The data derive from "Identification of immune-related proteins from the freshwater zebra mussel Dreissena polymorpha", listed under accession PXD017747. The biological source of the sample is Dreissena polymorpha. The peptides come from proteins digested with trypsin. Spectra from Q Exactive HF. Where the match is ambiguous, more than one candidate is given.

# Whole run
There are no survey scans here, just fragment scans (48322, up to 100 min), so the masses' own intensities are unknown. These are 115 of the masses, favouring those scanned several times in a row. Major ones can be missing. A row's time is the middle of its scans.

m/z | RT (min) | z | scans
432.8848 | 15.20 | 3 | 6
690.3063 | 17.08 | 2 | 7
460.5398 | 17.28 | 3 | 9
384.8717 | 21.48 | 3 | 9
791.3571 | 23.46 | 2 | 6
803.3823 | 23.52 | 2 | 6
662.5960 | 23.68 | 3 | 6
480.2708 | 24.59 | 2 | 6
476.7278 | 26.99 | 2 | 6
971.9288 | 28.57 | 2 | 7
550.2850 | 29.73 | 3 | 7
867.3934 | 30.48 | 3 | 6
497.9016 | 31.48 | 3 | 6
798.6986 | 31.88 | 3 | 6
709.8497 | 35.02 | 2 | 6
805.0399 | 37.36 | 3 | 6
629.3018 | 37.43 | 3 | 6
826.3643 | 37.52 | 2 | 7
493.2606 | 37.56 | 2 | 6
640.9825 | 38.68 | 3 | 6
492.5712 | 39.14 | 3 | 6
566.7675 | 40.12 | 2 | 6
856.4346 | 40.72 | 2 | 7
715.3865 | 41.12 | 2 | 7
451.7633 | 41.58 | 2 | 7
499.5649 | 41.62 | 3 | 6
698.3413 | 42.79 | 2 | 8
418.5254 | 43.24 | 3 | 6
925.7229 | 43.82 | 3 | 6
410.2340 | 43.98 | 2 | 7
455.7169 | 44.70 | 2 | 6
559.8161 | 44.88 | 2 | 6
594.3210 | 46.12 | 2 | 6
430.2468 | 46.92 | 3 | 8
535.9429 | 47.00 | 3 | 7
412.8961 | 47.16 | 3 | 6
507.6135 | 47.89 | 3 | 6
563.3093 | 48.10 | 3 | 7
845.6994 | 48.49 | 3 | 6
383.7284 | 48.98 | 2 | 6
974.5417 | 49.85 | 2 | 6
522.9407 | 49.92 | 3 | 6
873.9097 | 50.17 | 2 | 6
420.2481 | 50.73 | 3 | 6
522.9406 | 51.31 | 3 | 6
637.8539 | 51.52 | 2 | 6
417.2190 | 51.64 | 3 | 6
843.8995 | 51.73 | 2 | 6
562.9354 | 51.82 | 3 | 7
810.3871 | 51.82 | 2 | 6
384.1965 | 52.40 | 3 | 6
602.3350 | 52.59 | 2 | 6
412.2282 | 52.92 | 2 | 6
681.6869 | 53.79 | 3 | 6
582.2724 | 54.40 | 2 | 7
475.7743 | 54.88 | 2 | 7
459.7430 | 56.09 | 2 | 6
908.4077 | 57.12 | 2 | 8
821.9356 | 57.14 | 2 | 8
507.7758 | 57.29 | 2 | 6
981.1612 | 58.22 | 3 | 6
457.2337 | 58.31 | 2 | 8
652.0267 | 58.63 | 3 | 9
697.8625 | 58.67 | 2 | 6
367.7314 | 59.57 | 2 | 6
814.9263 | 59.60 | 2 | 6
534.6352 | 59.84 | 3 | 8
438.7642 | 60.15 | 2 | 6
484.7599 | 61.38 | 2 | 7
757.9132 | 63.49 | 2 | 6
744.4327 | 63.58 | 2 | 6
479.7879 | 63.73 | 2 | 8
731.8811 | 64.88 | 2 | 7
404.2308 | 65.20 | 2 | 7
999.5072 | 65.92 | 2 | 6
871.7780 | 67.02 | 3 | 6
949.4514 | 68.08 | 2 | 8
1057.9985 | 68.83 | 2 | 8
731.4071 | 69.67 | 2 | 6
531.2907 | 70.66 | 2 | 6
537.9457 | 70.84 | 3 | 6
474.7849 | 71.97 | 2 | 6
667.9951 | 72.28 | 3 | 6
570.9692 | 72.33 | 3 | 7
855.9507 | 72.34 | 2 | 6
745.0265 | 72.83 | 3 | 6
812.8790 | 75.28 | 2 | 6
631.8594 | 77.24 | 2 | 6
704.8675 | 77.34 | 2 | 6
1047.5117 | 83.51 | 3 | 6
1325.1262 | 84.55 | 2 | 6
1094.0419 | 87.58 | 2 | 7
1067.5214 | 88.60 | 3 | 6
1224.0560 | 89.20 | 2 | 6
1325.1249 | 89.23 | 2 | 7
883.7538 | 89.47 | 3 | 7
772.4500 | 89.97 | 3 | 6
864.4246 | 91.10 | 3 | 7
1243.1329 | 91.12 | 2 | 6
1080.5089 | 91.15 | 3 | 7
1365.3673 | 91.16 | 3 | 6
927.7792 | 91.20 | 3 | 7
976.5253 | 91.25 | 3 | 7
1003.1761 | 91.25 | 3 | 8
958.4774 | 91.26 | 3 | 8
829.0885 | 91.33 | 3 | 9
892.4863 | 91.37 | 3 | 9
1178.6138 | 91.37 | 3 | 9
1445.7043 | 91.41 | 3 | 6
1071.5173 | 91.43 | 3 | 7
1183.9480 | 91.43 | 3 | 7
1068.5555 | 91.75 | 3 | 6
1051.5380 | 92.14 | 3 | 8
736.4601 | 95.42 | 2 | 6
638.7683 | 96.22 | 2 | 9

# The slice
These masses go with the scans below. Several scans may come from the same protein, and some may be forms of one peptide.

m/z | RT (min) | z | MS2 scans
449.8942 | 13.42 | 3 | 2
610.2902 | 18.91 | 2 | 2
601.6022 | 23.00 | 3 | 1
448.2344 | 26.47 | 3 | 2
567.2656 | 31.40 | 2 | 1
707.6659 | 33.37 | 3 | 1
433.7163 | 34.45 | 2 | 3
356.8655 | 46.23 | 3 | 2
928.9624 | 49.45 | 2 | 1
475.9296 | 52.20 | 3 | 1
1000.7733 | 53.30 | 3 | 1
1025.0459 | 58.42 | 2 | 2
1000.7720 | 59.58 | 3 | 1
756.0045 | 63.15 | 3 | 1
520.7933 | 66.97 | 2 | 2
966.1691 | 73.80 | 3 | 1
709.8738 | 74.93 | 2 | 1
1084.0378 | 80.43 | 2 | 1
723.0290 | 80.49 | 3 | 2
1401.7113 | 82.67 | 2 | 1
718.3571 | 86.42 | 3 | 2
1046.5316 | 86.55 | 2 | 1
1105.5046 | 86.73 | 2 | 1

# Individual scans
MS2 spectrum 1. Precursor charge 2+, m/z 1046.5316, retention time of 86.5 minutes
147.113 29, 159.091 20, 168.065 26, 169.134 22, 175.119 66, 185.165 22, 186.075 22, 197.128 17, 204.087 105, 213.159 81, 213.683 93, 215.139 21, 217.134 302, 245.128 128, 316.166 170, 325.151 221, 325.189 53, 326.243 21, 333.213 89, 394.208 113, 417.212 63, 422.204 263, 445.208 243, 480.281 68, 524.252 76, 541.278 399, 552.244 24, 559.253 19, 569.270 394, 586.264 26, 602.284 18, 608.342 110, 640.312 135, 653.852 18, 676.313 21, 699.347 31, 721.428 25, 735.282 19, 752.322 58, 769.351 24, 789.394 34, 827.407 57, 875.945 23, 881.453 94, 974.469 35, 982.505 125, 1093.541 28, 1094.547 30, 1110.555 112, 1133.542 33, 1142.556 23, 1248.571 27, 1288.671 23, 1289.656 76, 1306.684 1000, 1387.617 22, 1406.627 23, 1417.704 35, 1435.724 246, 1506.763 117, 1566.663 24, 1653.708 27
Best candidate: QVNPFAEPVQTC(+57.02)IQFSVK [99%]
Source protein: NTR domain-containing protein (DPMN_187031, A0A9D4DN93)
Fragment assignments: 147.113 [y1] | 333.213 [y3] | 480.281 [y4] | 608.342 [y5] | 721.428 [y6] | 881.453 [y7] | 1306.684 [y11] | 653.852 [y11^2+] | 1435.724 [y12] | 1506.763 [y13] | 875.945 [y15^2+] | 982.505 [b9] | 1110.555 [b10] | 1288.671 [y11-H2O] | 1289.656 [y11-NH3] | 1417.704 [y12-H2O] | 325.151 [b3-NH3] | 422.204 [b4-NH3] | 569.270 [b5-NH3] | 640.312 [b6-NH3] | 769.351 [b7-NH3] | 1093.541 [b10-NH3] | 169.134 [internal-PV-CO] | 197.128 [internal-PV] | 217.134 [internal-PF-CO] | 245.128 [internal-PF] | 316.166 [internal-PFA] | 325.189 [internal-PVQ] | 445.208 [internal-PFAE] | 586.264 [internal-PVQTC(+57.02)] | 699.347 [internal-PVQTC(+57.02)I] | 1094.547 [b10-NH3 isotope]

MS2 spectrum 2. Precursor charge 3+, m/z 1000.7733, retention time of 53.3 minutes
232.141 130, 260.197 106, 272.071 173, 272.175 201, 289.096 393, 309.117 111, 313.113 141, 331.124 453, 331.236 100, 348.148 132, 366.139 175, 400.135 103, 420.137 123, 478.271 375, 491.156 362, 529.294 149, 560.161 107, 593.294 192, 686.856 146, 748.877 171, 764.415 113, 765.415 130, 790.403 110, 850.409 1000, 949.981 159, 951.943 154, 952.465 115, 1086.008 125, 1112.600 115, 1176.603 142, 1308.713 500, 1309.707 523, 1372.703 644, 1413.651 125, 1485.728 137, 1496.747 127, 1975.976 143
Best candidate: SDQC(+57.02)QC(+57.02)MQSQC(+57.02)SKPVNQELVDM(+15.99)ALK [90%]
Source protein: NTR domain-containing protein (DPMN_187031, A0A9D4DN93)
Fragment assignments: 260.197 [y2] | 331.236 [y3] | 478.271 [y4] | 593.294 [y5] | 1176.603 [y10] | 1372.703 [y12] | 686.856 [y12^2+] | 331.124 [b3] | 491.156 [b4] | 1112.600 [y10-CH4SO] | 1308.713 [y12-CH4SO] | 313.113 [b3-H2O] | 420.137 [internal-QC(+57.02)M] | 1309.707 [y12-CH4SO isotope]

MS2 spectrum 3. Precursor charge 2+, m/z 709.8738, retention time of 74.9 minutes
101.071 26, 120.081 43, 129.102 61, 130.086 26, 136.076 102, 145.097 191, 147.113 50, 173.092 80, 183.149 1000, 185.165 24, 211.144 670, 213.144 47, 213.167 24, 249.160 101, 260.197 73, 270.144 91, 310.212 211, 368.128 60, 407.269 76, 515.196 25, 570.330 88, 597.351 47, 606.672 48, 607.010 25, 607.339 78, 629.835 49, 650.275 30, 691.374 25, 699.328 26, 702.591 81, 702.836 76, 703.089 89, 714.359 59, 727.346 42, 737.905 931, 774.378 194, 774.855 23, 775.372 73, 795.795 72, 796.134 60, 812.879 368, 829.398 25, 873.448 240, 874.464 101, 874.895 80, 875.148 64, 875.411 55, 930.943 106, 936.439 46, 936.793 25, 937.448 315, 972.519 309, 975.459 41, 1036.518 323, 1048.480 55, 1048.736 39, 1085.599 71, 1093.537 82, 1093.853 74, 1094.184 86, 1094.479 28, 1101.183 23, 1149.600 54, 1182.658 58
Best candidate: TAPIVYGM(+15.99)YFLK [99%]
Source protein: NTR domain-containing protein (DPMN_187031, A0A9D4DN93)
Fragment assignments: 147.113 [y1] | 260.197 [y2] | 407.269 [y3] | 570.330 [y4] | 774.378 [y6] | 937.448 [y7] | 1036.518 [y8] | 1149.600 [y9] | 173.092 [b2] | 270.144 [b3] | 129.102 [y1-H2O] | 130.086 [y1-NH3] | 873.448 [y7-CH4SO] | 972.519 [y8-CH4SO] | 1085.599 [y9-CH4SO] | 1182.658 [y10-CH4SO] | 145.097 [a2] | 310.212 [internal-PIV] | 368.128 [internal-YGM(+15.99)] | 515.196 [internal-GM(+15.99)YF] | 120.081 [immonium F] | 136.076 [immonium Y]

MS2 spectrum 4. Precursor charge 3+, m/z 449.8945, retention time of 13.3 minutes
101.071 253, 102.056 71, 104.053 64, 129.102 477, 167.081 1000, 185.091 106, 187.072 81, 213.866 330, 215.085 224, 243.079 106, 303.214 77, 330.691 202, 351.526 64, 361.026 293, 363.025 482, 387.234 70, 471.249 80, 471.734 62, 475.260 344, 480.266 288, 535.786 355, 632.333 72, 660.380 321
Best candidate: EMQGELGKGDRK [90%]
Source protein: NTR domain-containing protein (DPMN_187031, A0A9D4DN93)
Fragment assignments: 303.214 [y2] | 475.260 [y4] | 660.380 [y6] | 330.691 [y6^2+] | 387.234 [y7^2+] | 480.266 [y9^2+] | 129.102 [y1-H2O] | 535.786 [y10-NH3^2+] | 243.079 [b2-H2O] | 102.056 [a1] | 101.071 [immonium Q] | 104.053 [immonium M]

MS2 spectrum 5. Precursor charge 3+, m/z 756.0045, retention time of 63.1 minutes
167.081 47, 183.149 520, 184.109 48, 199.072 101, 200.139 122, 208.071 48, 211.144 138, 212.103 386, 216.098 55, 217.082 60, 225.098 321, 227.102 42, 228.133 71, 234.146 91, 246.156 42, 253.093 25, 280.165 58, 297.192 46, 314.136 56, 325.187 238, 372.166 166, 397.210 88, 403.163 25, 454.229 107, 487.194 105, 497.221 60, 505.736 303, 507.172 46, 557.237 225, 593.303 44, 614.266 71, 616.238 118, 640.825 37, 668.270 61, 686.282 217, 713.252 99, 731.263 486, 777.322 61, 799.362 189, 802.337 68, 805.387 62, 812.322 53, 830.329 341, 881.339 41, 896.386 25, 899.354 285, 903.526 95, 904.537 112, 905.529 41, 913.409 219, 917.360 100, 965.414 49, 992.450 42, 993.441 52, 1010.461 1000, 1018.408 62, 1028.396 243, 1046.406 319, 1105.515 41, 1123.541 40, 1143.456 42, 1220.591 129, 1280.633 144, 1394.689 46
Best candidate: SHFDEDVSEPIPNIEC(+57.02)YSK [99%]
Source protein: NTR domain-containing protein (DPMN_187031, A0A9D4DN93)
Fragment assignments: 234.146 [y2] | 397.210 [y3] | 557.237 [y4] | 686.282 [y5] | 799.362 [y6] | 913.409 [y7] | 1010.461 [y8] | 505.736 [y8^2+] | 1123.541 [y9] | 1220.591 [y10] | 225.098 [b2] | 372.166 [b3] | 487.194 [b4] | 616.238 [b5] | 731.263 [b6] | 830.329 [b7] | 917.360 [b8] | 1046.406 [b9] | 1143.456 [b10] | 668.270 [y5-H2O] | 896.386 [y7-NH3] | 992.450 [y8-H2O] | 993.441 [y8-NH3] | 497.221 [y8-NH3^2+] | 713.252 [b6-H2O] | 812.322 [b7-H2O] | 899.354 [b8-H2O] | 1028.396 [b9-H2O] | 802.337 [a7] | 1018.408 [a9] | 183.149 [internal-PI-CO] | 184.109 [internal-PN-CO] | 199.072 [internal-SE-H2O] | 200.139 [internal-NI-CO] | 211.144 [internal-PI] | 212.103 [internal-PN] | 217.082 [internal-SE] | 227.102 [internal-EP] | 228.133 [internal-NI] | 314.136 [internal-SEP] | 325.187 [internal-IPN] | 403.163 [internal-IEC(+57.02)] | 454.229 [internal-PNIE] | 507.172 [internal-FDED] | 777.322 [internal-PNIEC(+57.02)Y]

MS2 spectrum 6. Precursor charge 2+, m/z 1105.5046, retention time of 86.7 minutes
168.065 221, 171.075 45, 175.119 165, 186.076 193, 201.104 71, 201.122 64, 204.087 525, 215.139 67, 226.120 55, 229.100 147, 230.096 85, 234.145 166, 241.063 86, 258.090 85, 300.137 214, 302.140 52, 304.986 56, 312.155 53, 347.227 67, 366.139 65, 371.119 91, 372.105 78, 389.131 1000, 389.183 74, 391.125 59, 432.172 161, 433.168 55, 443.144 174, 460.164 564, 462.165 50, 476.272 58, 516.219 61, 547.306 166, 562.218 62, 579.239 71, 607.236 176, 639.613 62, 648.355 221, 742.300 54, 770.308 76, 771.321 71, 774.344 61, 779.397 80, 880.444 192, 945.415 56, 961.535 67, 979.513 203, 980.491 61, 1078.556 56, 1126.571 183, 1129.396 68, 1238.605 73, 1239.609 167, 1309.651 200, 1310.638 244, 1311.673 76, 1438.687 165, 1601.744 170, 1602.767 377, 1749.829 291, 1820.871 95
Best candidate: C(+57.02)PMAFYEAC(+57.02)VVTMTAELSK as its M+2 isotope [99%]
Source protein: NTR domain-containing protein (DPMN_187031, A0A9D4DN93)
Fragment assignments: 234.145 [y2] | 347.227 [y3] | 476.272 [y4] | 547.306 [y5] | 648.355 [y6] | 779.397 [y7] | 880.444 [y8] | 979.513 [y9] | 1238.605 [y11] | 1309.651 [y12] | 1438.687 [y13] | 1601.744 [y14] | 258.090 [b2] | 389.131 [b3] | 460.164 [b4] | 607.236 [b5] | 371.119 [b3-H2O] | 230.096 [a2] | 432.172 [a4] | 579.239 [a5] | 201.104 [internal-PM-CO] | 201.122 [internal-VT] | 229.100 [internal-PM] | 300.137 [internal-PMA] | 1239.609 [y11 isotope]

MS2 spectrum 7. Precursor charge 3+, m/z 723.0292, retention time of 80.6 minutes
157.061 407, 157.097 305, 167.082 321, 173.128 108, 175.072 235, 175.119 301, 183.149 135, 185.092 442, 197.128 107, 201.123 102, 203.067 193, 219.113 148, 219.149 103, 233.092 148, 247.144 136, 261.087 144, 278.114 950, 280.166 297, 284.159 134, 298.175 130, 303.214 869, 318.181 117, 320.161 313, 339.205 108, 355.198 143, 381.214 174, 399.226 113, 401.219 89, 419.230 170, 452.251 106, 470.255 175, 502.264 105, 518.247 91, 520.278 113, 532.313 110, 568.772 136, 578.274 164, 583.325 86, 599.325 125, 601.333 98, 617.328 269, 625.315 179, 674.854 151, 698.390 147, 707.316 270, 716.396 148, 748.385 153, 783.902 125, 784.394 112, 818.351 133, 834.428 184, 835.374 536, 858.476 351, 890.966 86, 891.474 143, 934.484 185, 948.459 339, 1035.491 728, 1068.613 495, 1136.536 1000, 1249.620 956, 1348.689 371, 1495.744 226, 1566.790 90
Best candidate: SDPSLTAFVLTSLQEC(+71.04)TQR [70%]
Source protein: NTR domain-containing protein (DPMN_187031, A0A9D4DN93), if the peptide is right
Fragment assignments: 175.119 [y1] | 578.274 [y4] | 707.316 [y5] | 835.374 [y6] | 948.459 [y7] | 1035.491 [y8] | 518.247 [y8^2+] | 1136.536 [y9] | 568.772 [y9^2+] | 1249.620 [y10] | 625.315 [y10^2+] | 1348.689 [y11] | 674.854 [y11^2+] | 748.385 [y12^2+] | 1566.790 [y13] | 783.902 [y13^2+] | 834.428 [y14^2+] | 890.966 [y15^2+] | 934.484 [y16^2+] | 203.067 [b2] | 818.351 [y6-NH3] | 175.072 [a2] | 157.097 [internal-PS-CO] | 167.082 [internal-PS-H2O] | 173.128 [internal-SL-CO] | 185.092 [internal-PS] | 201.123 [internal-SL] | 219.113 [internal-AF] | 219.149 [internal-FV-CO] | 247.144 [internal-FV] | 280.166 [internal-PSL-H2O] | 298.175 [internal-PSL] | 318.181 [internal-AFV] | 320.161 [internal-TAF] | 399.226 [internal-PSLT] | 419.230 [internal-TAFV] | 617.328 [internal-PSLTAF] | 891.474 [y15^2+ isotope]

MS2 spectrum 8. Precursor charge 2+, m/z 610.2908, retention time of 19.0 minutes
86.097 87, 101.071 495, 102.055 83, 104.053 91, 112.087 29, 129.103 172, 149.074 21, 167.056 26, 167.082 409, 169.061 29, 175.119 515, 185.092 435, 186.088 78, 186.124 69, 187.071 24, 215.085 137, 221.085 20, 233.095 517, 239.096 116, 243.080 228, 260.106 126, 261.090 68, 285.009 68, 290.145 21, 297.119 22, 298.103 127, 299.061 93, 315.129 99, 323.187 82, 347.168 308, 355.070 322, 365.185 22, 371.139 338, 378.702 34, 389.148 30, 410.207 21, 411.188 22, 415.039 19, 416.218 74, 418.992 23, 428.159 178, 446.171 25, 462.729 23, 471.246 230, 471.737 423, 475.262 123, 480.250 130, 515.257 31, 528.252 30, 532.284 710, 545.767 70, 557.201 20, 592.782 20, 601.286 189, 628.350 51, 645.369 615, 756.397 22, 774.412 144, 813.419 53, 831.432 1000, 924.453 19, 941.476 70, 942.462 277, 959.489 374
Compared with scan 4, this peptide measures about 128.09 Da lighter. Shifted by that mass, divided by the ion's charge: scan 4's y2 to 175.119 (y1 here), y4 to 347.168 (y3 here), y6 to 532.284 (y5 here), y7^2+ to 323.187 (y6^2+ here), y9^2+ to 416.218 (y8^2+ here).
Best candidate: EMQGELGKGDR [99%]
Source protein: NTR domain-containing protein (DPMN_187031, A0A9D4DN93)
Fragment assignments: 175.119 [y1] | 290.145 [y2] | 347.168 [y3] | 475.262 [y4] | 532.284 [y5] | 645.369 [y6] | 323.187 [y6^2+] | 774.412 [y7] | 831.432 [y8] | 416.218 [y8^2+] | 959.489 [y9] | 480.250 [y9^2+] | 545.767 [y10^2+] | 261.090 [b2] | 389.148 [b3] | 446.171 [b4] | 515.257 [y5-NH3] | 756.397 [y7-H2O] | 378.702 [y7-H2O^2+] | 813.419 [y8-H2O] | 941.476 [y9-H2O] | 942.462 [y9-NH3] | 471.246 [y9-H2O^2+] | 471.737 [y9-NH3^2+] | 243.080 [b2-H2O] | 371.139 [b3-H2O] | 428.159 [b4-H2O] | 557.201 [b5-H2O] | 102.055 [a1] | 233.095 [a2] | 601.286 [prec-H2O^2+] | 169.061 [internal-GE-H2O] | 186.088 [internal-QG] | 186.124 [internal-GK] | 187.071 [internal-GE] | 260.106 [internal-MQ] | 297.119 [internal-QGE-H2O] | 315.129 [internal-QGE] | 86.097 [immonium L/I] | 101.071 [immonium Q] | 104.053 [immonium M] | 112.087 [immonium R-NH3]

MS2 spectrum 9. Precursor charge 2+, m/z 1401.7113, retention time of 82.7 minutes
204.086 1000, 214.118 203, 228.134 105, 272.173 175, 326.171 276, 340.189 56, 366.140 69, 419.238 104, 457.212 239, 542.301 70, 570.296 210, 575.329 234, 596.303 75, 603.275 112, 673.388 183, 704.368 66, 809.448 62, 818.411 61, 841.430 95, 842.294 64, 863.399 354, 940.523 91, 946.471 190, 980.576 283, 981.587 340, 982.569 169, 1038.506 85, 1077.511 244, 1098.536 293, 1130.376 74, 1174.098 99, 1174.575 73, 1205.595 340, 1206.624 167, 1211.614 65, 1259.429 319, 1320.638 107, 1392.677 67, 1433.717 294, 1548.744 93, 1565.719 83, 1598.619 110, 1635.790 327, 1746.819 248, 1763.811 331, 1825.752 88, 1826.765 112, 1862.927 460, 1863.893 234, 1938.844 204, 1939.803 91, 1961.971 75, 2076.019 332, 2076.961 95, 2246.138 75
Best candidate: VNLETGINVVQSDLDKMQNEGVFPR [99%]
Source protein: NTR domain-containing protein (DPMN_187031, A0A9D4DN93)
Fragment assignments: 272.173 [y2] | 419.238 [y3] | 575.329 [y5] | 704.368 [y6] | 818.411 [y7] | 946.471 [y8] | 1077.511 [y9] | 1205.595 [y10] | 1320.638 [y11] | 1433.717 [y12] | 1548.744 [y13] | 1635.790 [y14] | 1763.811 [y15] | 1862.927 [y16] | 1961.971 [y17] | 2076.019 [y18] | 1038.506 [y18^2+] | 2246.138 [y20] | 1174.098 [y21^2+] | 214.118 [b2] | 841.430 [b8] | 940.523 [b9] | 1746.819 [y15-NH3] | 596.303 [b6-H2O] | 1392.677 [prec-H2O^2+] | 228.134 [internal-NL]

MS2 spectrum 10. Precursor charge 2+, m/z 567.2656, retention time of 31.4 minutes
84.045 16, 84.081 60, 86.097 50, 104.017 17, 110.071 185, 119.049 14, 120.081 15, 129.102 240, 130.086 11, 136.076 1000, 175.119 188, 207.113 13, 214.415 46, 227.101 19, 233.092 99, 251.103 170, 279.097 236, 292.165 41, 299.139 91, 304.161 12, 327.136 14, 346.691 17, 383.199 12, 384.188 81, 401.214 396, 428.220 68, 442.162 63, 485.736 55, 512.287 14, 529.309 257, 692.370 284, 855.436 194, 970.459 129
Best candidate: YDYYKPER [99%]
Source protein: NTR domain-containing protein (DPMN_187031, A0A9D4DN93)
Fragment assignments: 175.119 [y1] | 304.161 [y2] | 401.214 [y3] | 529.309 [y4] | 692.370 [y5] | 346.691 [y5^2+] | 855.436 [y6] | 428.220 [y6^2+] | 970.459 [y7] | 485.736 [y7^2+] | 279.097 [b2] | 442.162 [b3] | 383.199 [y3-H2O] | 384.188 [y3-NH3] | 512.287 [y4-NH3] | 251.103 [a2] | 227.101 [internal-PE] | 292.165 [internal-YK] | 299.139 [internal-YY-CO] | 327.136 [internal-YY] | 84.045 [immonium E-H2O] | 84.081 [immonium K-NH3] | 136.076 [immonium Y]

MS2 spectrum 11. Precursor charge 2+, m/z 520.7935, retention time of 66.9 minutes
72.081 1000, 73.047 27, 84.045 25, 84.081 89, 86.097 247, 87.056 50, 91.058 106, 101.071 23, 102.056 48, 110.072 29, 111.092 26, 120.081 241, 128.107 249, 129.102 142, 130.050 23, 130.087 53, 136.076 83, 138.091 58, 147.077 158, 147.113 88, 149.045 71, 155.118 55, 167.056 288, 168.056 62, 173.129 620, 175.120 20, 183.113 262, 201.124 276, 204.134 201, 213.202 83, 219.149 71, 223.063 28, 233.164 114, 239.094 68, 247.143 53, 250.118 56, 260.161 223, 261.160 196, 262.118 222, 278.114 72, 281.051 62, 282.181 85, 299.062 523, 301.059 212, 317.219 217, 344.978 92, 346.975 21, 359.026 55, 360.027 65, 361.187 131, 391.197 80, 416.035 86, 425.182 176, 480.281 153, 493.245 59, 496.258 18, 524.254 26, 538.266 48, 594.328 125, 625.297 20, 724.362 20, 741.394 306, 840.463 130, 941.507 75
Best candidate: VTVFNYLGK [99%]
Source protein: NTR domain-containing protein (DPMN_187031, A0A9D4DN93)
Fragment assignments: 147.113 [y1] | 204.134 [y2] | 317.219 [y3] | 480.281 [y4] | 594.328 [y5] | 741.394 [y6] | 840.463 [y7] | 941.507 [y8] | 201.124 [b2] | 724.362 [b6] | 129.102 [y1-H2O] | 130.087 [y1-NH3] | 183.113 [b2-H2O] | 282.181 [b3-H2O] | 173.129 [a2] | 219.149 [internal-VF-CO] | 247.143 [internal-VF] | 250.118 [internal-NY-CO] | 262.118 [internal-FN] | 278.114 [internal-NY] | 361.187 [internal-VFN] | 391.197 [internal-NYL] | 425.182 [internal-FNY] | 524.254 [internal-VFNY] | 538.266 [internal-FNYL] | 72.081 [immonium V] | 84.081 [immonium K-NH3] | 86.097 [immonium L/I] | 87.056 [immonium N] | 120.081 [immonium F] | 136.076 [immonium Y]

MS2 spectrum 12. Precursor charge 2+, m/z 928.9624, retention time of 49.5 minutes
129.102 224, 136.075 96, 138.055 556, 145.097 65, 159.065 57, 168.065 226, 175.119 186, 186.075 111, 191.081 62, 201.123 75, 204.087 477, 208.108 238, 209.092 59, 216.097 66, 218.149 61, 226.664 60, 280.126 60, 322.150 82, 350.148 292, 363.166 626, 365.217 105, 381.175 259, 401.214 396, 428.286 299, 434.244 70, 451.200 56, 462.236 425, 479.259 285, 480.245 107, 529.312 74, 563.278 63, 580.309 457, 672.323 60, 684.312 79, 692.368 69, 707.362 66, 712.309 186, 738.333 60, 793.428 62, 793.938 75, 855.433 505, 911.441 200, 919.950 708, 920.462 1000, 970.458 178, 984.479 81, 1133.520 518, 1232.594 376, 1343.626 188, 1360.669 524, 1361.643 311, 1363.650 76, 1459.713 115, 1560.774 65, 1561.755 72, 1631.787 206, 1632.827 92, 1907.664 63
Relative to scan 10, the neutral mass is about 723.39 Da heavier. Shared peaks include that scan's y1, y3, y4, y5, y6 and y7.
Best candidate: QPATVQVYDYYKPER [99%]
Source protein: NTR domain-containing protein (DPMN_187031, A0A9D4DN93)
Fragment assignments: 175.119 [y1] | 401.214 [y3] | 529.312 [y4] | 692.368 [y5] | 855.433 [y6] | 970.458 [y7] | 1133.520 [y8] | 1232.594 [y9] | 1360.669 [y10] | 1459.713 [y11] | 1560.774 [y12] | 1631.787 [y13] | 1343.626 [y10-NH3] | 672.323 [y10-NH3^2+] | 208.108 [b2-H2O] | 209.092 [b2-NH3] | 280.126 [b3-NH3] | 381.175 [b4-NH3] | 479.259 [b5-H2O] | 480.245 [b5-NH3] | 707.362 [b7-NH3] | 984.479 [b9-H2O] | 919.950 [prec-H2O^2+] | 920.462 [prec-NH3^2+] | 201.123 [internal-TV] | 136.075 [immonium Y]

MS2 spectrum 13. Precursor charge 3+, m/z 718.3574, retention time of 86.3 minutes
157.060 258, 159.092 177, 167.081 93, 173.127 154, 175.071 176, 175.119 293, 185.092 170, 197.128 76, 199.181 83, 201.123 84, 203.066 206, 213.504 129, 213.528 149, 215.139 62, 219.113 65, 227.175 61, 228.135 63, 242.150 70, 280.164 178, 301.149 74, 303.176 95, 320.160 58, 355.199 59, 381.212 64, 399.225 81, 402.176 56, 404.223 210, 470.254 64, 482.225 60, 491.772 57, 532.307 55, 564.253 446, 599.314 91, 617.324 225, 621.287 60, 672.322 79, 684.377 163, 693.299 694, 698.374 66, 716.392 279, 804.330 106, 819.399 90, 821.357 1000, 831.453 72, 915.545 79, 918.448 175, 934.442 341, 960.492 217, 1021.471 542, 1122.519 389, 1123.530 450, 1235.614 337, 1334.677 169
Best candidate: SDPSLTAFVLTSLQEC(+57.02)TQR [99%]
Source protein: NTR domain-containing protein (DPMN_187031, A0A9D4DN93)
Fragment assignments: 175.119 [y1] | 303.176 [y2] | 404.223 [y3] | 564.253 [y4] | 693.299 [y5] | 821.357 [y6] | 934.442 [y7] | 1021.471 [y8] | 1122.519 [y9] | 1235.614 [y10] | 1334.677 [y11] | 203.066 [b2] | 672.322 [b7] | 819.399 [b8] | 918.448 [b9] | 804.330 [y6-NH3] | 402.176 [y6-H2O^2+] | 482.225 [b5-H2O] | 175.071 [a2] | 167.081 [internal-PS-H2O] | 173.127 [internal-SL-CO] | 185.092 [internal-PS] | 197.128 [internal-LT-H2O] | 201.123 [internal-SL] | 215.139 [internal-LT] | 219.113 [internal-AF] | 242.150 [internal-LQ] | 320.160 [internal-TAF] | 399.225 [internal-PSLT] | 1123.530 [y9 isotope]

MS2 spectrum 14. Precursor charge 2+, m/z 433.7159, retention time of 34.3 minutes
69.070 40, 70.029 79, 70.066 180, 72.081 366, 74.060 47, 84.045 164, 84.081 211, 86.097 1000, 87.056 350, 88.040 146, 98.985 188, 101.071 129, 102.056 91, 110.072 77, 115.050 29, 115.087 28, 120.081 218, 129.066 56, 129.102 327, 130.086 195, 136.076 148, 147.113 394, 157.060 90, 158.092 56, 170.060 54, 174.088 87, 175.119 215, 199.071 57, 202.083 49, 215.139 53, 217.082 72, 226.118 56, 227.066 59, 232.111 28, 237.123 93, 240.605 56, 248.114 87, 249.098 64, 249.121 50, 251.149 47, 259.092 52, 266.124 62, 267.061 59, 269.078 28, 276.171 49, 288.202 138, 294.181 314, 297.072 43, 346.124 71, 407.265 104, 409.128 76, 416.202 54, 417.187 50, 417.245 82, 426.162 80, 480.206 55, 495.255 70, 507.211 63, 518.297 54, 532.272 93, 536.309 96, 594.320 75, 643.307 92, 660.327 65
Best candidate: NSEEIFK [99%]
Source protein: NTR domain-containing protein (DPMN_187031, A0A9D4DN93)
Fragment assignments: 147.113 [y1] | 294.181 [y2] | 407.265 [y3] | 536.309 [y4] | 202.083 [b2] | 129.102 [y1-H2O] | 130.086 [y1-NH3] | 276.171 [y2-H2O] | 518.297 [y4-H2O] | 87.056 [a1] | 174.088 [a2] | 346.124 [internal-SEE] | 84.045 [immonium E-H2O] | 84.081 [immonium K-NH3] | 86.097 [immonium L/I] | 102.056 [immonium E] | 120.081 [immonium F]

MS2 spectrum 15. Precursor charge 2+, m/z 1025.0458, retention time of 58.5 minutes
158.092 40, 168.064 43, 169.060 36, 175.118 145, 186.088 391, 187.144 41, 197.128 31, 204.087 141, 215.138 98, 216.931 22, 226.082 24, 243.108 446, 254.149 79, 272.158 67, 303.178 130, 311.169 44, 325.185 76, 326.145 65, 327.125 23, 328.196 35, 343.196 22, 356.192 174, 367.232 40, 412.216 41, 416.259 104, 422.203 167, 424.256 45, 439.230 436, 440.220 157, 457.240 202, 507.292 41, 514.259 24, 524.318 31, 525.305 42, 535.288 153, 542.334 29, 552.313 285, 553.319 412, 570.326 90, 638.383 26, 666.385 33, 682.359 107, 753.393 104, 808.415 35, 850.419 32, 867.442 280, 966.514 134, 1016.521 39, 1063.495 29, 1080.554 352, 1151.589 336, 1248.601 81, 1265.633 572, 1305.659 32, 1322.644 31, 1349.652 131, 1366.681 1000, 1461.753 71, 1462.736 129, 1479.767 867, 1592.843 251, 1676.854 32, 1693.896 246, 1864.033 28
Best candidate: NAGLTILTNANVNAEHIQR [99%]
Source protein: NTR domain-containing protein (DPMN_187031, A0A9D4DN93)
Fragment assignments: 175.118 [y1] | 303.178 [y2] | 416.259 [y3] | 553.319 [y4] | 682.359 [y5] | 753.393 [y6] | 867.442 [y7] | 966.514 [y8] | 1080.554 [y9] | 1151.589 [y10] | 1265.633 [y11] | 1366.681 [y12] | 1479.767 [y13] | 1592.843 [y14] | 1693.896 [y15] | 186.088 [b2] | 243.108 [b3] | 356.192 [b4] | 457.240 [b5] | 570.326 [b6] | 850.419 [y7-NH3] | 1248.601 [y11-NH3] | 1349.652 [y12-NH3] | 1461.753 [y13-H2O] | 1462.736 [y13-NH3] | 1676.854 [y15-NH3] | 169.060 [b2-NH3] | 226.082 [b3-NH3] | 439.230 [b5-H2O] | 440.220 [b5-NH3] | 552.313 [b6-H2O] | 666.385 [b7-NH3] | 808.415 [b16-H2O^2+] | 158.092 [a2] | 328.196 [a4] | 1016.521 [prec-NH3^2+] | 187.144 [internal-LT-CO] | 197.128 [internal-LT-H2O] | 215.138 [internal-LT] | 254.149 [internal-GLT-H2O] | 272.158 [internal-GLT] | 343.196 [internal-AGLT]

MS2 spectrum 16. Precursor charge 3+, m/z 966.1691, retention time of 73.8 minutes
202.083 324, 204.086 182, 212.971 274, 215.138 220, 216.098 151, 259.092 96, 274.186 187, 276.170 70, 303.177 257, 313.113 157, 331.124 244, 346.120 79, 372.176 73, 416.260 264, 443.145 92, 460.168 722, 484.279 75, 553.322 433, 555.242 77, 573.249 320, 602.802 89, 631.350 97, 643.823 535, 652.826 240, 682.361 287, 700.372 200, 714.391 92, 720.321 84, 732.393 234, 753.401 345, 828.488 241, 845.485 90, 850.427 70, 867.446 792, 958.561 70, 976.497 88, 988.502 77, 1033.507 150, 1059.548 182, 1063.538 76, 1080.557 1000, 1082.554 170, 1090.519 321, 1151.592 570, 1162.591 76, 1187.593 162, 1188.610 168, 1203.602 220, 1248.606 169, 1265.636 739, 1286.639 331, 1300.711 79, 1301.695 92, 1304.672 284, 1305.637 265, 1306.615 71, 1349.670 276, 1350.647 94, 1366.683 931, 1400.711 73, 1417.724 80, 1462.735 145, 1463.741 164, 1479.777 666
Compared with scan 15, the neutral mass is about 847.41 Da heavier. Recurring here: scan 15's y5, y6, y7, y9, y10, y11, y12 and y13. Moved by the same mass: scan 15's b2 to 1033.507 (b9 here), b3 to 1090.519 (b10 here), b4 to 1203.602 (b11 here), b6 to 1417.724 (b13 here).
Best candidate: NSEEIFKNAGLTILTNANVNAEHIQR [99%]
Source protein: NTR domain-containing protein (DPMN_187031, A0A9D4DN93)
Fragment assignments: 303.177 [y2] | 416.260 [y3] | 553.322 [y4] | 682.361 [y5] | 753.401 [y6] | 867.446 [y7] | 1080.557 [y9] | 1151.592 [y10] | 1265.636 [y11] | 1366.683 [y12] | 1479.777 [y13] | 202.083 [b2] | 331.124 [b3] | 460.168 [b4] | 573.249 [b5] | 720.321 [b6] | 1033.507 [b9] | 1090.519 [b10] | 1203.602 [b11] | 652.826 [b12^2+] | 1417.724 [b13] | 850.427 [y7-NH3] | 1063.538 [y9-NH3] | 1248.606 [y11-NH3] | 1349.670 [y12-NH3] | 1462.735 [y13-NH3] | 313.113 [b3-H2O] | 443.145 [b4-NH3] | 555.242 [b5-H2O] | 1286.639 [b12-H2O] | 643.823 [b12-H2O^2+] | 1400.711 [b13-NH3] | 700.372 [b13-H2O^2+] | 215.138 [internal-LT] | 216.098 [internal-TN] | 259.092 [internal-EE] | 276.170 [internal-FK] | 372.176 [internal-EEI] | 1463.741 [y13-NH3 isotope]

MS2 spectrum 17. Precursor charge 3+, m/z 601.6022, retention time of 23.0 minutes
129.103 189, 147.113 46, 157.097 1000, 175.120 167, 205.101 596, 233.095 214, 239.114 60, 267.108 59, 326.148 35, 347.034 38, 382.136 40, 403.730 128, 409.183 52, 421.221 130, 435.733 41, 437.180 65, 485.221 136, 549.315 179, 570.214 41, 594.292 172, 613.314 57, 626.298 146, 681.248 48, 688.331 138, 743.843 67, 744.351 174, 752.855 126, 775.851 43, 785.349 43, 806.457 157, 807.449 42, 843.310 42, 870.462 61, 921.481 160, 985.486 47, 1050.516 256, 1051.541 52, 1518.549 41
Best candidate: TMESTHEDSGIKYM(+15.99)R as its M+2 isotope [99%]
Source protein: NTR domain-containing protein (DPMN_187031, A0A9D4DN93)
Fragment assignments: 175.120 [y1] | 485.221 [y3] | 613.314 [y4] | 870.462 [y7] | 435.733 [y7^2+] | 985.486 [y8] | 626.298 [y10^2+] | 233.095 [b2] | 421.221 [y3-CH4SO] | 549.315 [y4-CH4SO] | 806.457 [y7-CH4SO] | 403.730 [y7-CH4SO^2+] | 921.481 [y8-CH4SO] | 775.851 [y13-H2O^2+] | 205.101 [a2] | 326.148 [internal-STH] | 382.136 [internal-HED]

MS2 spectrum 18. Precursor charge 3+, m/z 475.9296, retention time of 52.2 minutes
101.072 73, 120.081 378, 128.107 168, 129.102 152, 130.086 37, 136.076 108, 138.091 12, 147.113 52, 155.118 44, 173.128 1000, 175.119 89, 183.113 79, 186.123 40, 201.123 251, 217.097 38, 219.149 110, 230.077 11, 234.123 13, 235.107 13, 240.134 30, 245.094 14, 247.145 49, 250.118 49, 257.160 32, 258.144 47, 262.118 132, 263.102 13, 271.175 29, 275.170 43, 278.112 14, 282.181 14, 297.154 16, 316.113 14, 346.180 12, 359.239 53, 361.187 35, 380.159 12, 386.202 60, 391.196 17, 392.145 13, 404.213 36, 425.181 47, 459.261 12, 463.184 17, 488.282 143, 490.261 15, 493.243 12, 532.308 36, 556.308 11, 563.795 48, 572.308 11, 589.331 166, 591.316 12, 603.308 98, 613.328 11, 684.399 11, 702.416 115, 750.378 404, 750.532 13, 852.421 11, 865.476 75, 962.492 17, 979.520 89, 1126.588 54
Compared with scan 11, the neutral mass is about 385.19 Da heavier. The peaks in common include scan 11's b2 and y1. Shifted by that mass: scan 11's y2 to 589.331 (y5 here), y3 to 702.416 (y6 here), y4 to 865.476 (y7 here), y5 to 979.520 (y8 here), y6 to 1126.588 (y9 here).
Best candidate: VTVFNYLGKEQK [99%]
Source protein: NTR domain-containing protein (DPMN_187031, A0A9D4DN93)
Fragment assignments: 147.113 [y1] | 275.170 [y2] | 138.091 [y2^2+] | 404.213 [y3] | 532.308 [y4] | 589.331 [y5] | 702.416 [y6] | 865.476 [y7] | 979.520 [y8] | 490.261 [y8^2+] | 1126.588 [y9] | 563.795 [y9^2+] | 613.328 [y10^2+] | 201.123 [b2] | 129.102 [y1-H2O] | 130.086 [y1-NH3] | 257.160 [y2-H2O] | 258.144 [y2-NH3] | 386.202 [y3-H2O] | 572.308 [y5-NH3] | 684.399 [y6-H2O] | 962.492 [y8-NH3] | 183.113 [b2-H2O] | 282.181 [b3-H2O] | 173.128 [a2] | 186.123 [internal-GK] | 219.149 [internal-VF-CO] | 234.123 [internal-FN-CO] | 247.145 [internal-VF] | 250.118 [internal-NY-CO] | 262.118 [internal-FN] | 278.112 [internal-NY] | 361.187 [internal-VFN] | 391.196 [internal-NYL] | 425.181 [internal-FNY] | 101.072 [immonium Q] | 120.081 [immonium F] | 136.076 [immonium Y]
Probable second peptide in the scan: TVFDEAIR/2 at m/z 475.75, with 175.119 [y1] | 359.239 [y3] | 488.282 [y4] | 603.308 [y5] | 750.378 [y6]

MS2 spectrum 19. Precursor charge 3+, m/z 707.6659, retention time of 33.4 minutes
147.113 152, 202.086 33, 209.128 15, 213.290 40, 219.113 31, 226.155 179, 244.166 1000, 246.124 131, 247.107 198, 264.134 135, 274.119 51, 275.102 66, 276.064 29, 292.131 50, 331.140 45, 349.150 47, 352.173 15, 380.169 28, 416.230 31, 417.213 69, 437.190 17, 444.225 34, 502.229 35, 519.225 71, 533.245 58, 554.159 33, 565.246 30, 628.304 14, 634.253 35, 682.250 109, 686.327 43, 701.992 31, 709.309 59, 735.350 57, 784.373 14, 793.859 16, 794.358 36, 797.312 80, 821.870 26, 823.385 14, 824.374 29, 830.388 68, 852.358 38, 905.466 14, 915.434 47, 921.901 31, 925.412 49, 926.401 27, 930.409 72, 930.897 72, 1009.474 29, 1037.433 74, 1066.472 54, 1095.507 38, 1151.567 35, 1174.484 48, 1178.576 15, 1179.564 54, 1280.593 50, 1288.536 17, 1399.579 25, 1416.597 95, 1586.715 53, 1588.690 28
Best candidate: QYGIGANHGQGIKYDC(+57.02)DPK [99%]
Source protein: NTR domain-containing protein (DPMN_187031, A0A9D4DN93)
Fragment assignments: 147.113 [y1] | 244.166 [y2] | 519.225 [y4] | 634.253 [y5] | 797.312 [y6] | 925.412 [y7] | 1095.507 [y9] | 1280.593 [y11] | 830.388 [y15^2+] | 915.434 [y17^2+] | 292.131 [b2] | 349.150 [b3] | 226.155 [y2-H2O] | 821.870 [y15-NH3^2+] | 274.119 [b2-H2O] | 275.102 [b2-NH3] | 331.140 [b3-H2O] | 444.225 [b4-H2O] | 502.229 [b5-NH3] | 686.327 [b7-H2O] | 823.385 [b8-H2O] | 824.374 [b8-NH3] | 1066.472 [b11-NH3] | 533.245 [b11-H2O^2+] | 1178.576 [b12-H2O] | 1179.564 [b12-NH3] | 930.409 [b17-H2O^2+] | 930.897 [b17-NH3^2+] | 264.134 [a2] | 701.992 [prec-NH3^3+] | 276.064 [internal-DC(+57.02)] | 380.169 [internal-GANH] | 437.190 [internal-NHGQ] | 554.159 [internal-YDC(+57.02)D]

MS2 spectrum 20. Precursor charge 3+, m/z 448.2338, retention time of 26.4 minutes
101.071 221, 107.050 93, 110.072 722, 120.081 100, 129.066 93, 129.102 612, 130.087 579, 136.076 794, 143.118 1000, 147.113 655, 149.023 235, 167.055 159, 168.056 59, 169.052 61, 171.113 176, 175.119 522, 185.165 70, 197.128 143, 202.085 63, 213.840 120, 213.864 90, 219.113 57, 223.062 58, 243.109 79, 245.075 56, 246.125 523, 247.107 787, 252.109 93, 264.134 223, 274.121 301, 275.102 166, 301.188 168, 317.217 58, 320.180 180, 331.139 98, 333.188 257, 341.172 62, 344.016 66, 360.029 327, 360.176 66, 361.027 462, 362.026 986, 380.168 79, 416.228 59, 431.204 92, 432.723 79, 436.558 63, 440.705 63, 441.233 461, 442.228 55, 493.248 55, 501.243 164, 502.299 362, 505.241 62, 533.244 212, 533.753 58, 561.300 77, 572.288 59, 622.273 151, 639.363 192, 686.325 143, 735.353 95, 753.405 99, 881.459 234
Relative to scan 19, this peptide measures about 778.30 Da lighter. Recurring here: that scan's y1. Moved by the same mass, divided by the ion's charge: that scan's y9 to 317.217 (y3 here), y11 to 502.299 (y5 here), y15^2+ to 441.233 (y9^2+ here).
Best candidate: QYGIGANHGQGIK [99%]
Source protein: NTR domain-containing protein (DPMN_187031, A0A9D4DN93)
Fragment assignments: 147.113 [y1] | 317.217 [y3] | 502.299 [y5] | 639.363 [y6] | 320.180 [y6^2+] | 753.405 [y7] | 881.459 [y9] | 441.233 [y9^2+] | 129.102 [y1-H2O] | 130.087 [y1-NH3] | 432.723 [y9-NH3^2+] | 274.121 [b2-H2O] | 275.102 [b2-NH3] | 331.139 [b3-H2O] | 501.243 [b5-H2O] | 572.288 [b6-H2O] | 686.325 [b7-H2O] | 440.705 [b9-H2O^2+] | 533.244 [b11-H2O^2+] | 101.071 [a1] | 264.134 [a2] | 442.228 [prec-H2O^3+] | 129.066 [internal-GA] | 143.118 [internal-GI-CO] | 171.113 [internal-GI] | 243.109 [internal-GAN] | 252.109 [internal-NH] | 380.168 [internal-GANH] | 110.072 [immonium H] | 136.076 [immonium Y]

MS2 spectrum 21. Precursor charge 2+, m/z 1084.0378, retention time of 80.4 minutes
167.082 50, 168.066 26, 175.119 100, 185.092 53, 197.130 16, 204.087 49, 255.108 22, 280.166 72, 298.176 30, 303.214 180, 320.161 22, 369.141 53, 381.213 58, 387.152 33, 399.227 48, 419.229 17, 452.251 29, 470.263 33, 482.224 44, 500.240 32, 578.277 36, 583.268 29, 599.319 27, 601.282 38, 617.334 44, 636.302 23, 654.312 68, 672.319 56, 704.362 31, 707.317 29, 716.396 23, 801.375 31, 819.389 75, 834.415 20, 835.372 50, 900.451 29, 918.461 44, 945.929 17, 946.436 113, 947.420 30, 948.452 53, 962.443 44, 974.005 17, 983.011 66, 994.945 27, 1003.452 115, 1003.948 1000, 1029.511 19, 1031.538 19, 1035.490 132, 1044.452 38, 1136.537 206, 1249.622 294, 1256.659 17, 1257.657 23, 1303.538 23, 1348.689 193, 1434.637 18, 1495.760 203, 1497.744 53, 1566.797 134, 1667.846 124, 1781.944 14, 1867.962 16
Against scan 13, the neutral mass is about 14.01 Da heavier. The peaks in common include scan 13's b7, b8, b9 and y1. Moved by the same mass: that scan's y4 to 578.277, y5 to 707.317, y6 to 835.372, y7 to 948.452, y8 to 1035.490.
Best candidate: SDPSLTAFVLTSLQEC(+71.04)TQR [70%]
Source protein: NTR domain-containing protein (DPMN_187031, A0A9D4DN93), if the peptide is right
Fragment assignments: 175.119 [y1] | 578.277 [y4] | 707.317 [y5] | 835.372 [y6] | 948.452 [y7] | 1035.490 [y8] | 1136.537 [y9] | 1249.622 [y10] | 1348.689 [y11] | 1495.760 [y12] | 1566.797 [y13] | 1667.846 [y14] | 1867.962 [y16] | 983.011 [y17^2+] | 387.152 [b4] | 500.240 [b5] | 601.282 [b6] | 672.319 [b7] | 819.389 [b8] | 918.461 [b9] | 1031.538 [b10] | 974.005 [y17-H2O^2+] | 369.141 [b4-H2O] | 482.224 [b5-H2O] | 583.268 [b6-H2O] | 654.312 [b7-H2O] | 801.375 [b8-H2O] | 900.451 [b9-H2O] | 167.082 [internal-PS-H2O] | 185.092 [internal-PS] | 280.166 [internal-PSL-H2O] | 298.176 [internal-PSL] | 320.161 [internal-TAF] | 399.227 [internal-PSLT] | 419.229 [internal-TAFV] | 470.263 [internal-PSLTA] | 617.334 [internal-PSLTAF]

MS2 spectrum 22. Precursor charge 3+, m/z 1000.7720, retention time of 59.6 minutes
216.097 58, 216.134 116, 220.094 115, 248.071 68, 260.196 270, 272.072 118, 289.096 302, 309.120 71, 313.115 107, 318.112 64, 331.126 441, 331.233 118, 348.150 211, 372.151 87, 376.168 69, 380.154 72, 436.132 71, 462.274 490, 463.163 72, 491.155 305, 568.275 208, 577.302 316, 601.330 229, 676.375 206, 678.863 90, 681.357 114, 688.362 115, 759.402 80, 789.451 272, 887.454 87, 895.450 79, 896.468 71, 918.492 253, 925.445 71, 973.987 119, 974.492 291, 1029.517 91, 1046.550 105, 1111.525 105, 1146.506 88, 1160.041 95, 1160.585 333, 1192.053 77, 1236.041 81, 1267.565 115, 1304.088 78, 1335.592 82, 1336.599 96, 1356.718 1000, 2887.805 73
Same precursor as scan 2, but 6 min later. A modification may sit on another residue here, which would move the fragments between the two sites. The peaks in common include scan 2's b3, b4, y2 and y3.
Best candidate: SDQC(+57.02)QC(+57.02)M(+15.99)QSQC(+57.02)SKPVNQELVDMALK [99%]
Source protein: NTR domain-containing protein (DPMN_187031, A0A9D4DN93)
Fragment assignments: 260.196 [y2] | 331.233 [y3] | 462.274 [y4] | 577.302 [y5] | 676.375 [y6] | 789.451 [y7] | 918.492 [y8] | 1046.550 [y9] | 1160.585 [y10] | 1356.718 [y12] | 678.863 [y12^2+] | 973.987 [y17^2+] | 1111.525 [y19^2+] | 1335.592 [y22^2+] | 331.126 [b3] | 491.155 [b4] | 1029.517 [y9-NH3] | 313.115 [b3-H2O] | 463.163 [a4] | 216.097 [internal-QS] | 216.134 [internal-SK] | 248.071 [internal-C(+57.02)S] | 289.096 [internal-QC(+57.02)] | 318.112 [internal-DMA] | 372.151 [internal-NQE] | 376.168 [internal-C(+57.02)SK] | 436.132 [internal-QC(+57.02)M(+15.99)] | 568.275 [internal-PVNQE] | 681.357 [internal-PVNQEL]

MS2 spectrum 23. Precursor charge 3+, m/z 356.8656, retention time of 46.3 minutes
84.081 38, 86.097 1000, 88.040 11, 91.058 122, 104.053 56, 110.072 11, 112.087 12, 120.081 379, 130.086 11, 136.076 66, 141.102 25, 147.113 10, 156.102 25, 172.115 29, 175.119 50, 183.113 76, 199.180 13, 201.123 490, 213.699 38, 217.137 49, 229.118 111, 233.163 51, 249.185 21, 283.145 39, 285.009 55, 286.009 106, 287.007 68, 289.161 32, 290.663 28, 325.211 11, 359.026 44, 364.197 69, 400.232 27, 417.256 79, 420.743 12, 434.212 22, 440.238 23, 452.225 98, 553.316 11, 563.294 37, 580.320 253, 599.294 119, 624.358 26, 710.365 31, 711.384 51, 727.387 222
Best candidate: IDLFYNRK [85%]
Source protein: NTR domain-containing protein (DPMN_187031, A0A9D4DN93)
Fragment assignments: 147.113 [y1] | 417.256 [y3] | 580.320 [y4] | 290.663 [y4^2+] | 727.387 [y5] | 364.197 [y5^2+] | 420.743 [y6^2+] | 229.118 [b2] | 130.086 [y1-NH3] | 400.232 [y3-NH3] | 563.294 [y4-NH3] | 710.365 [y5-NH3] | 201.123 [a2] | 434.212 [internal-YNR] | 84.081 [immonium K-NH3] | 86.097 [immonium L/I] | 88.040 [immonium D] | 112.087 [immonium R-NH3] | 120.081 [immonium F] | 136.076 [immonium Y]

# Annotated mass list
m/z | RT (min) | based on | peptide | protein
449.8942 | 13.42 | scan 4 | EMQGELGKGDRK | NTR domain-containing protein (A0A9D4DN93)
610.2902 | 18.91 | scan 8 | EMQGELGKGDR | NTR domain-containing protein (A0A9D4DN93)
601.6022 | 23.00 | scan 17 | TMESTHEDSGIKYM(+15.99)R as its M+2 isotope | NTR domain-containing protein (A0A9D4DN93)
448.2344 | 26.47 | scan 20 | QYGIGANHGQGIK | NTR domain-containing protein (A0A9D4DN93)
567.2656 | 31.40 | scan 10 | YDYYKPER | NTR domain-containing protein (A0A9D4DN93)
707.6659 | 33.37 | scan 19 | QYGIGANHGQGIKYDC(+57.02)DPK | NTR domain-containing protein (A0A9D4DN93)
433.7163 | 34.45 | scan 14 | NSEEIFK | NTR domain-containing protein (A0A9D4DN93)
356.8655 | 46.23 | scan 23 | IDLFYNRK | NTR domain-containing protein (A0A9D4DN93)
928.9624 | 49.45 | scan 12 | QPATVQVYDYYKPER | NTR domain-containing protein (A0A9D4DN93)
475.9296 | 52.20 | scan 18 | VTVFNYLGKEQK | NTR domain-containing protein (A0A9D4DN93)
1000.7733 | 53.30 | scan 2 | SDQC(+57.02)QC(+57.02)MQSQC(+57.02)SKPVNQELVDM(+15.99)ALK | NTR domain-containing protein (A0A9D4DN93)
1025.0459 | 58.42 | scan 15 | NAGLTILTNANVNAEHIQR | NTR domain-containing protein (A0A9D4DN93)
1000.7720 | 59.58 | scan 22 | SDQC(+57.02)QC(+57.02)M(+15.99)QSQC(+57.02)SKPVNQELVDMALK | NTR domain-containing protein (A0A9D4DN93)
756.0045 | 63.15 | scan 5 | SHFDEDVSEPIPNIEC(+57.02)YSK | NTR domain-containing protein (A0A9D4DN93)
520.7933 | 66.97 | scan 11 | VTVFNYLGK | NTR domain-containing protein (A0A9D4DN93)
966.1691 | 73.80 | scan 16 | NSEEIFKNAGLTILTNANVNAEHIQR | NTR domain-containing protein (A0A9D4DN93)
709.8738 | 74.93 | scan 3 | TAPIVYGM(+15.99)YFLK | NTR domain-containing protein (A0A9D4DN93)
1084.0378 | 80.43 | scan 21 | SDPSLTAFVLTSLQEC(+71.04)TQR (uncertain) | NTR domain-containing protein (A0A9D4DN93), if the peptide is right
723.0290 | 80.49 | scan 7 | SDPSLTAFVLTSLQEC(+71.04)TQR (uncertain) | NTR domain-containing protein (A0A9D4DN93), if the peptide is right
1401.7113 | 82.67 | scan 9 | VNLETGINVVQSDLDKMQNEGVFPR | NTR domain-containing protein (A0A9D4DN93)
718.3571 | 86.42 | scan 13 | SDPSLTAFVLTSLQEC(+57.02)TQR | NTR domain-containing protein (A0A9D4DN93)
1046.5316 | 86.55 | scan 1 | QVNPFAEPVQTC(+57.02)IQFSVK | NTR domain-containing protein (A0A9D4DN93)
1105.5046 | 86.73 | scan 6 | C(+57.02)PMAFYEAC(+57.02)VVTMTAELSK as its M+2 isotope | NTR domain-containing protein (A0A9D4DN93)

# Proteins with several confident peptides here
- Scans 1, 2, 3, 4, 5, 6, 8, 9, 10, 11, 12, 13, 14, 15, 16, 17, 18, 19, 20, 22 and 23: 20 peptides of NTR domain-containing protein (DPMN_187031, A0A9D4DN93). These scans cover residues 405-430, 479-497, 513-531, 646-657, 831-842, 846-860, 940-970, 1160-1167, 1226-1243, 1258-1282, 1323-1337 and 1342-1385 of its 1534 residues. Scans 7 and 21 may belong here too.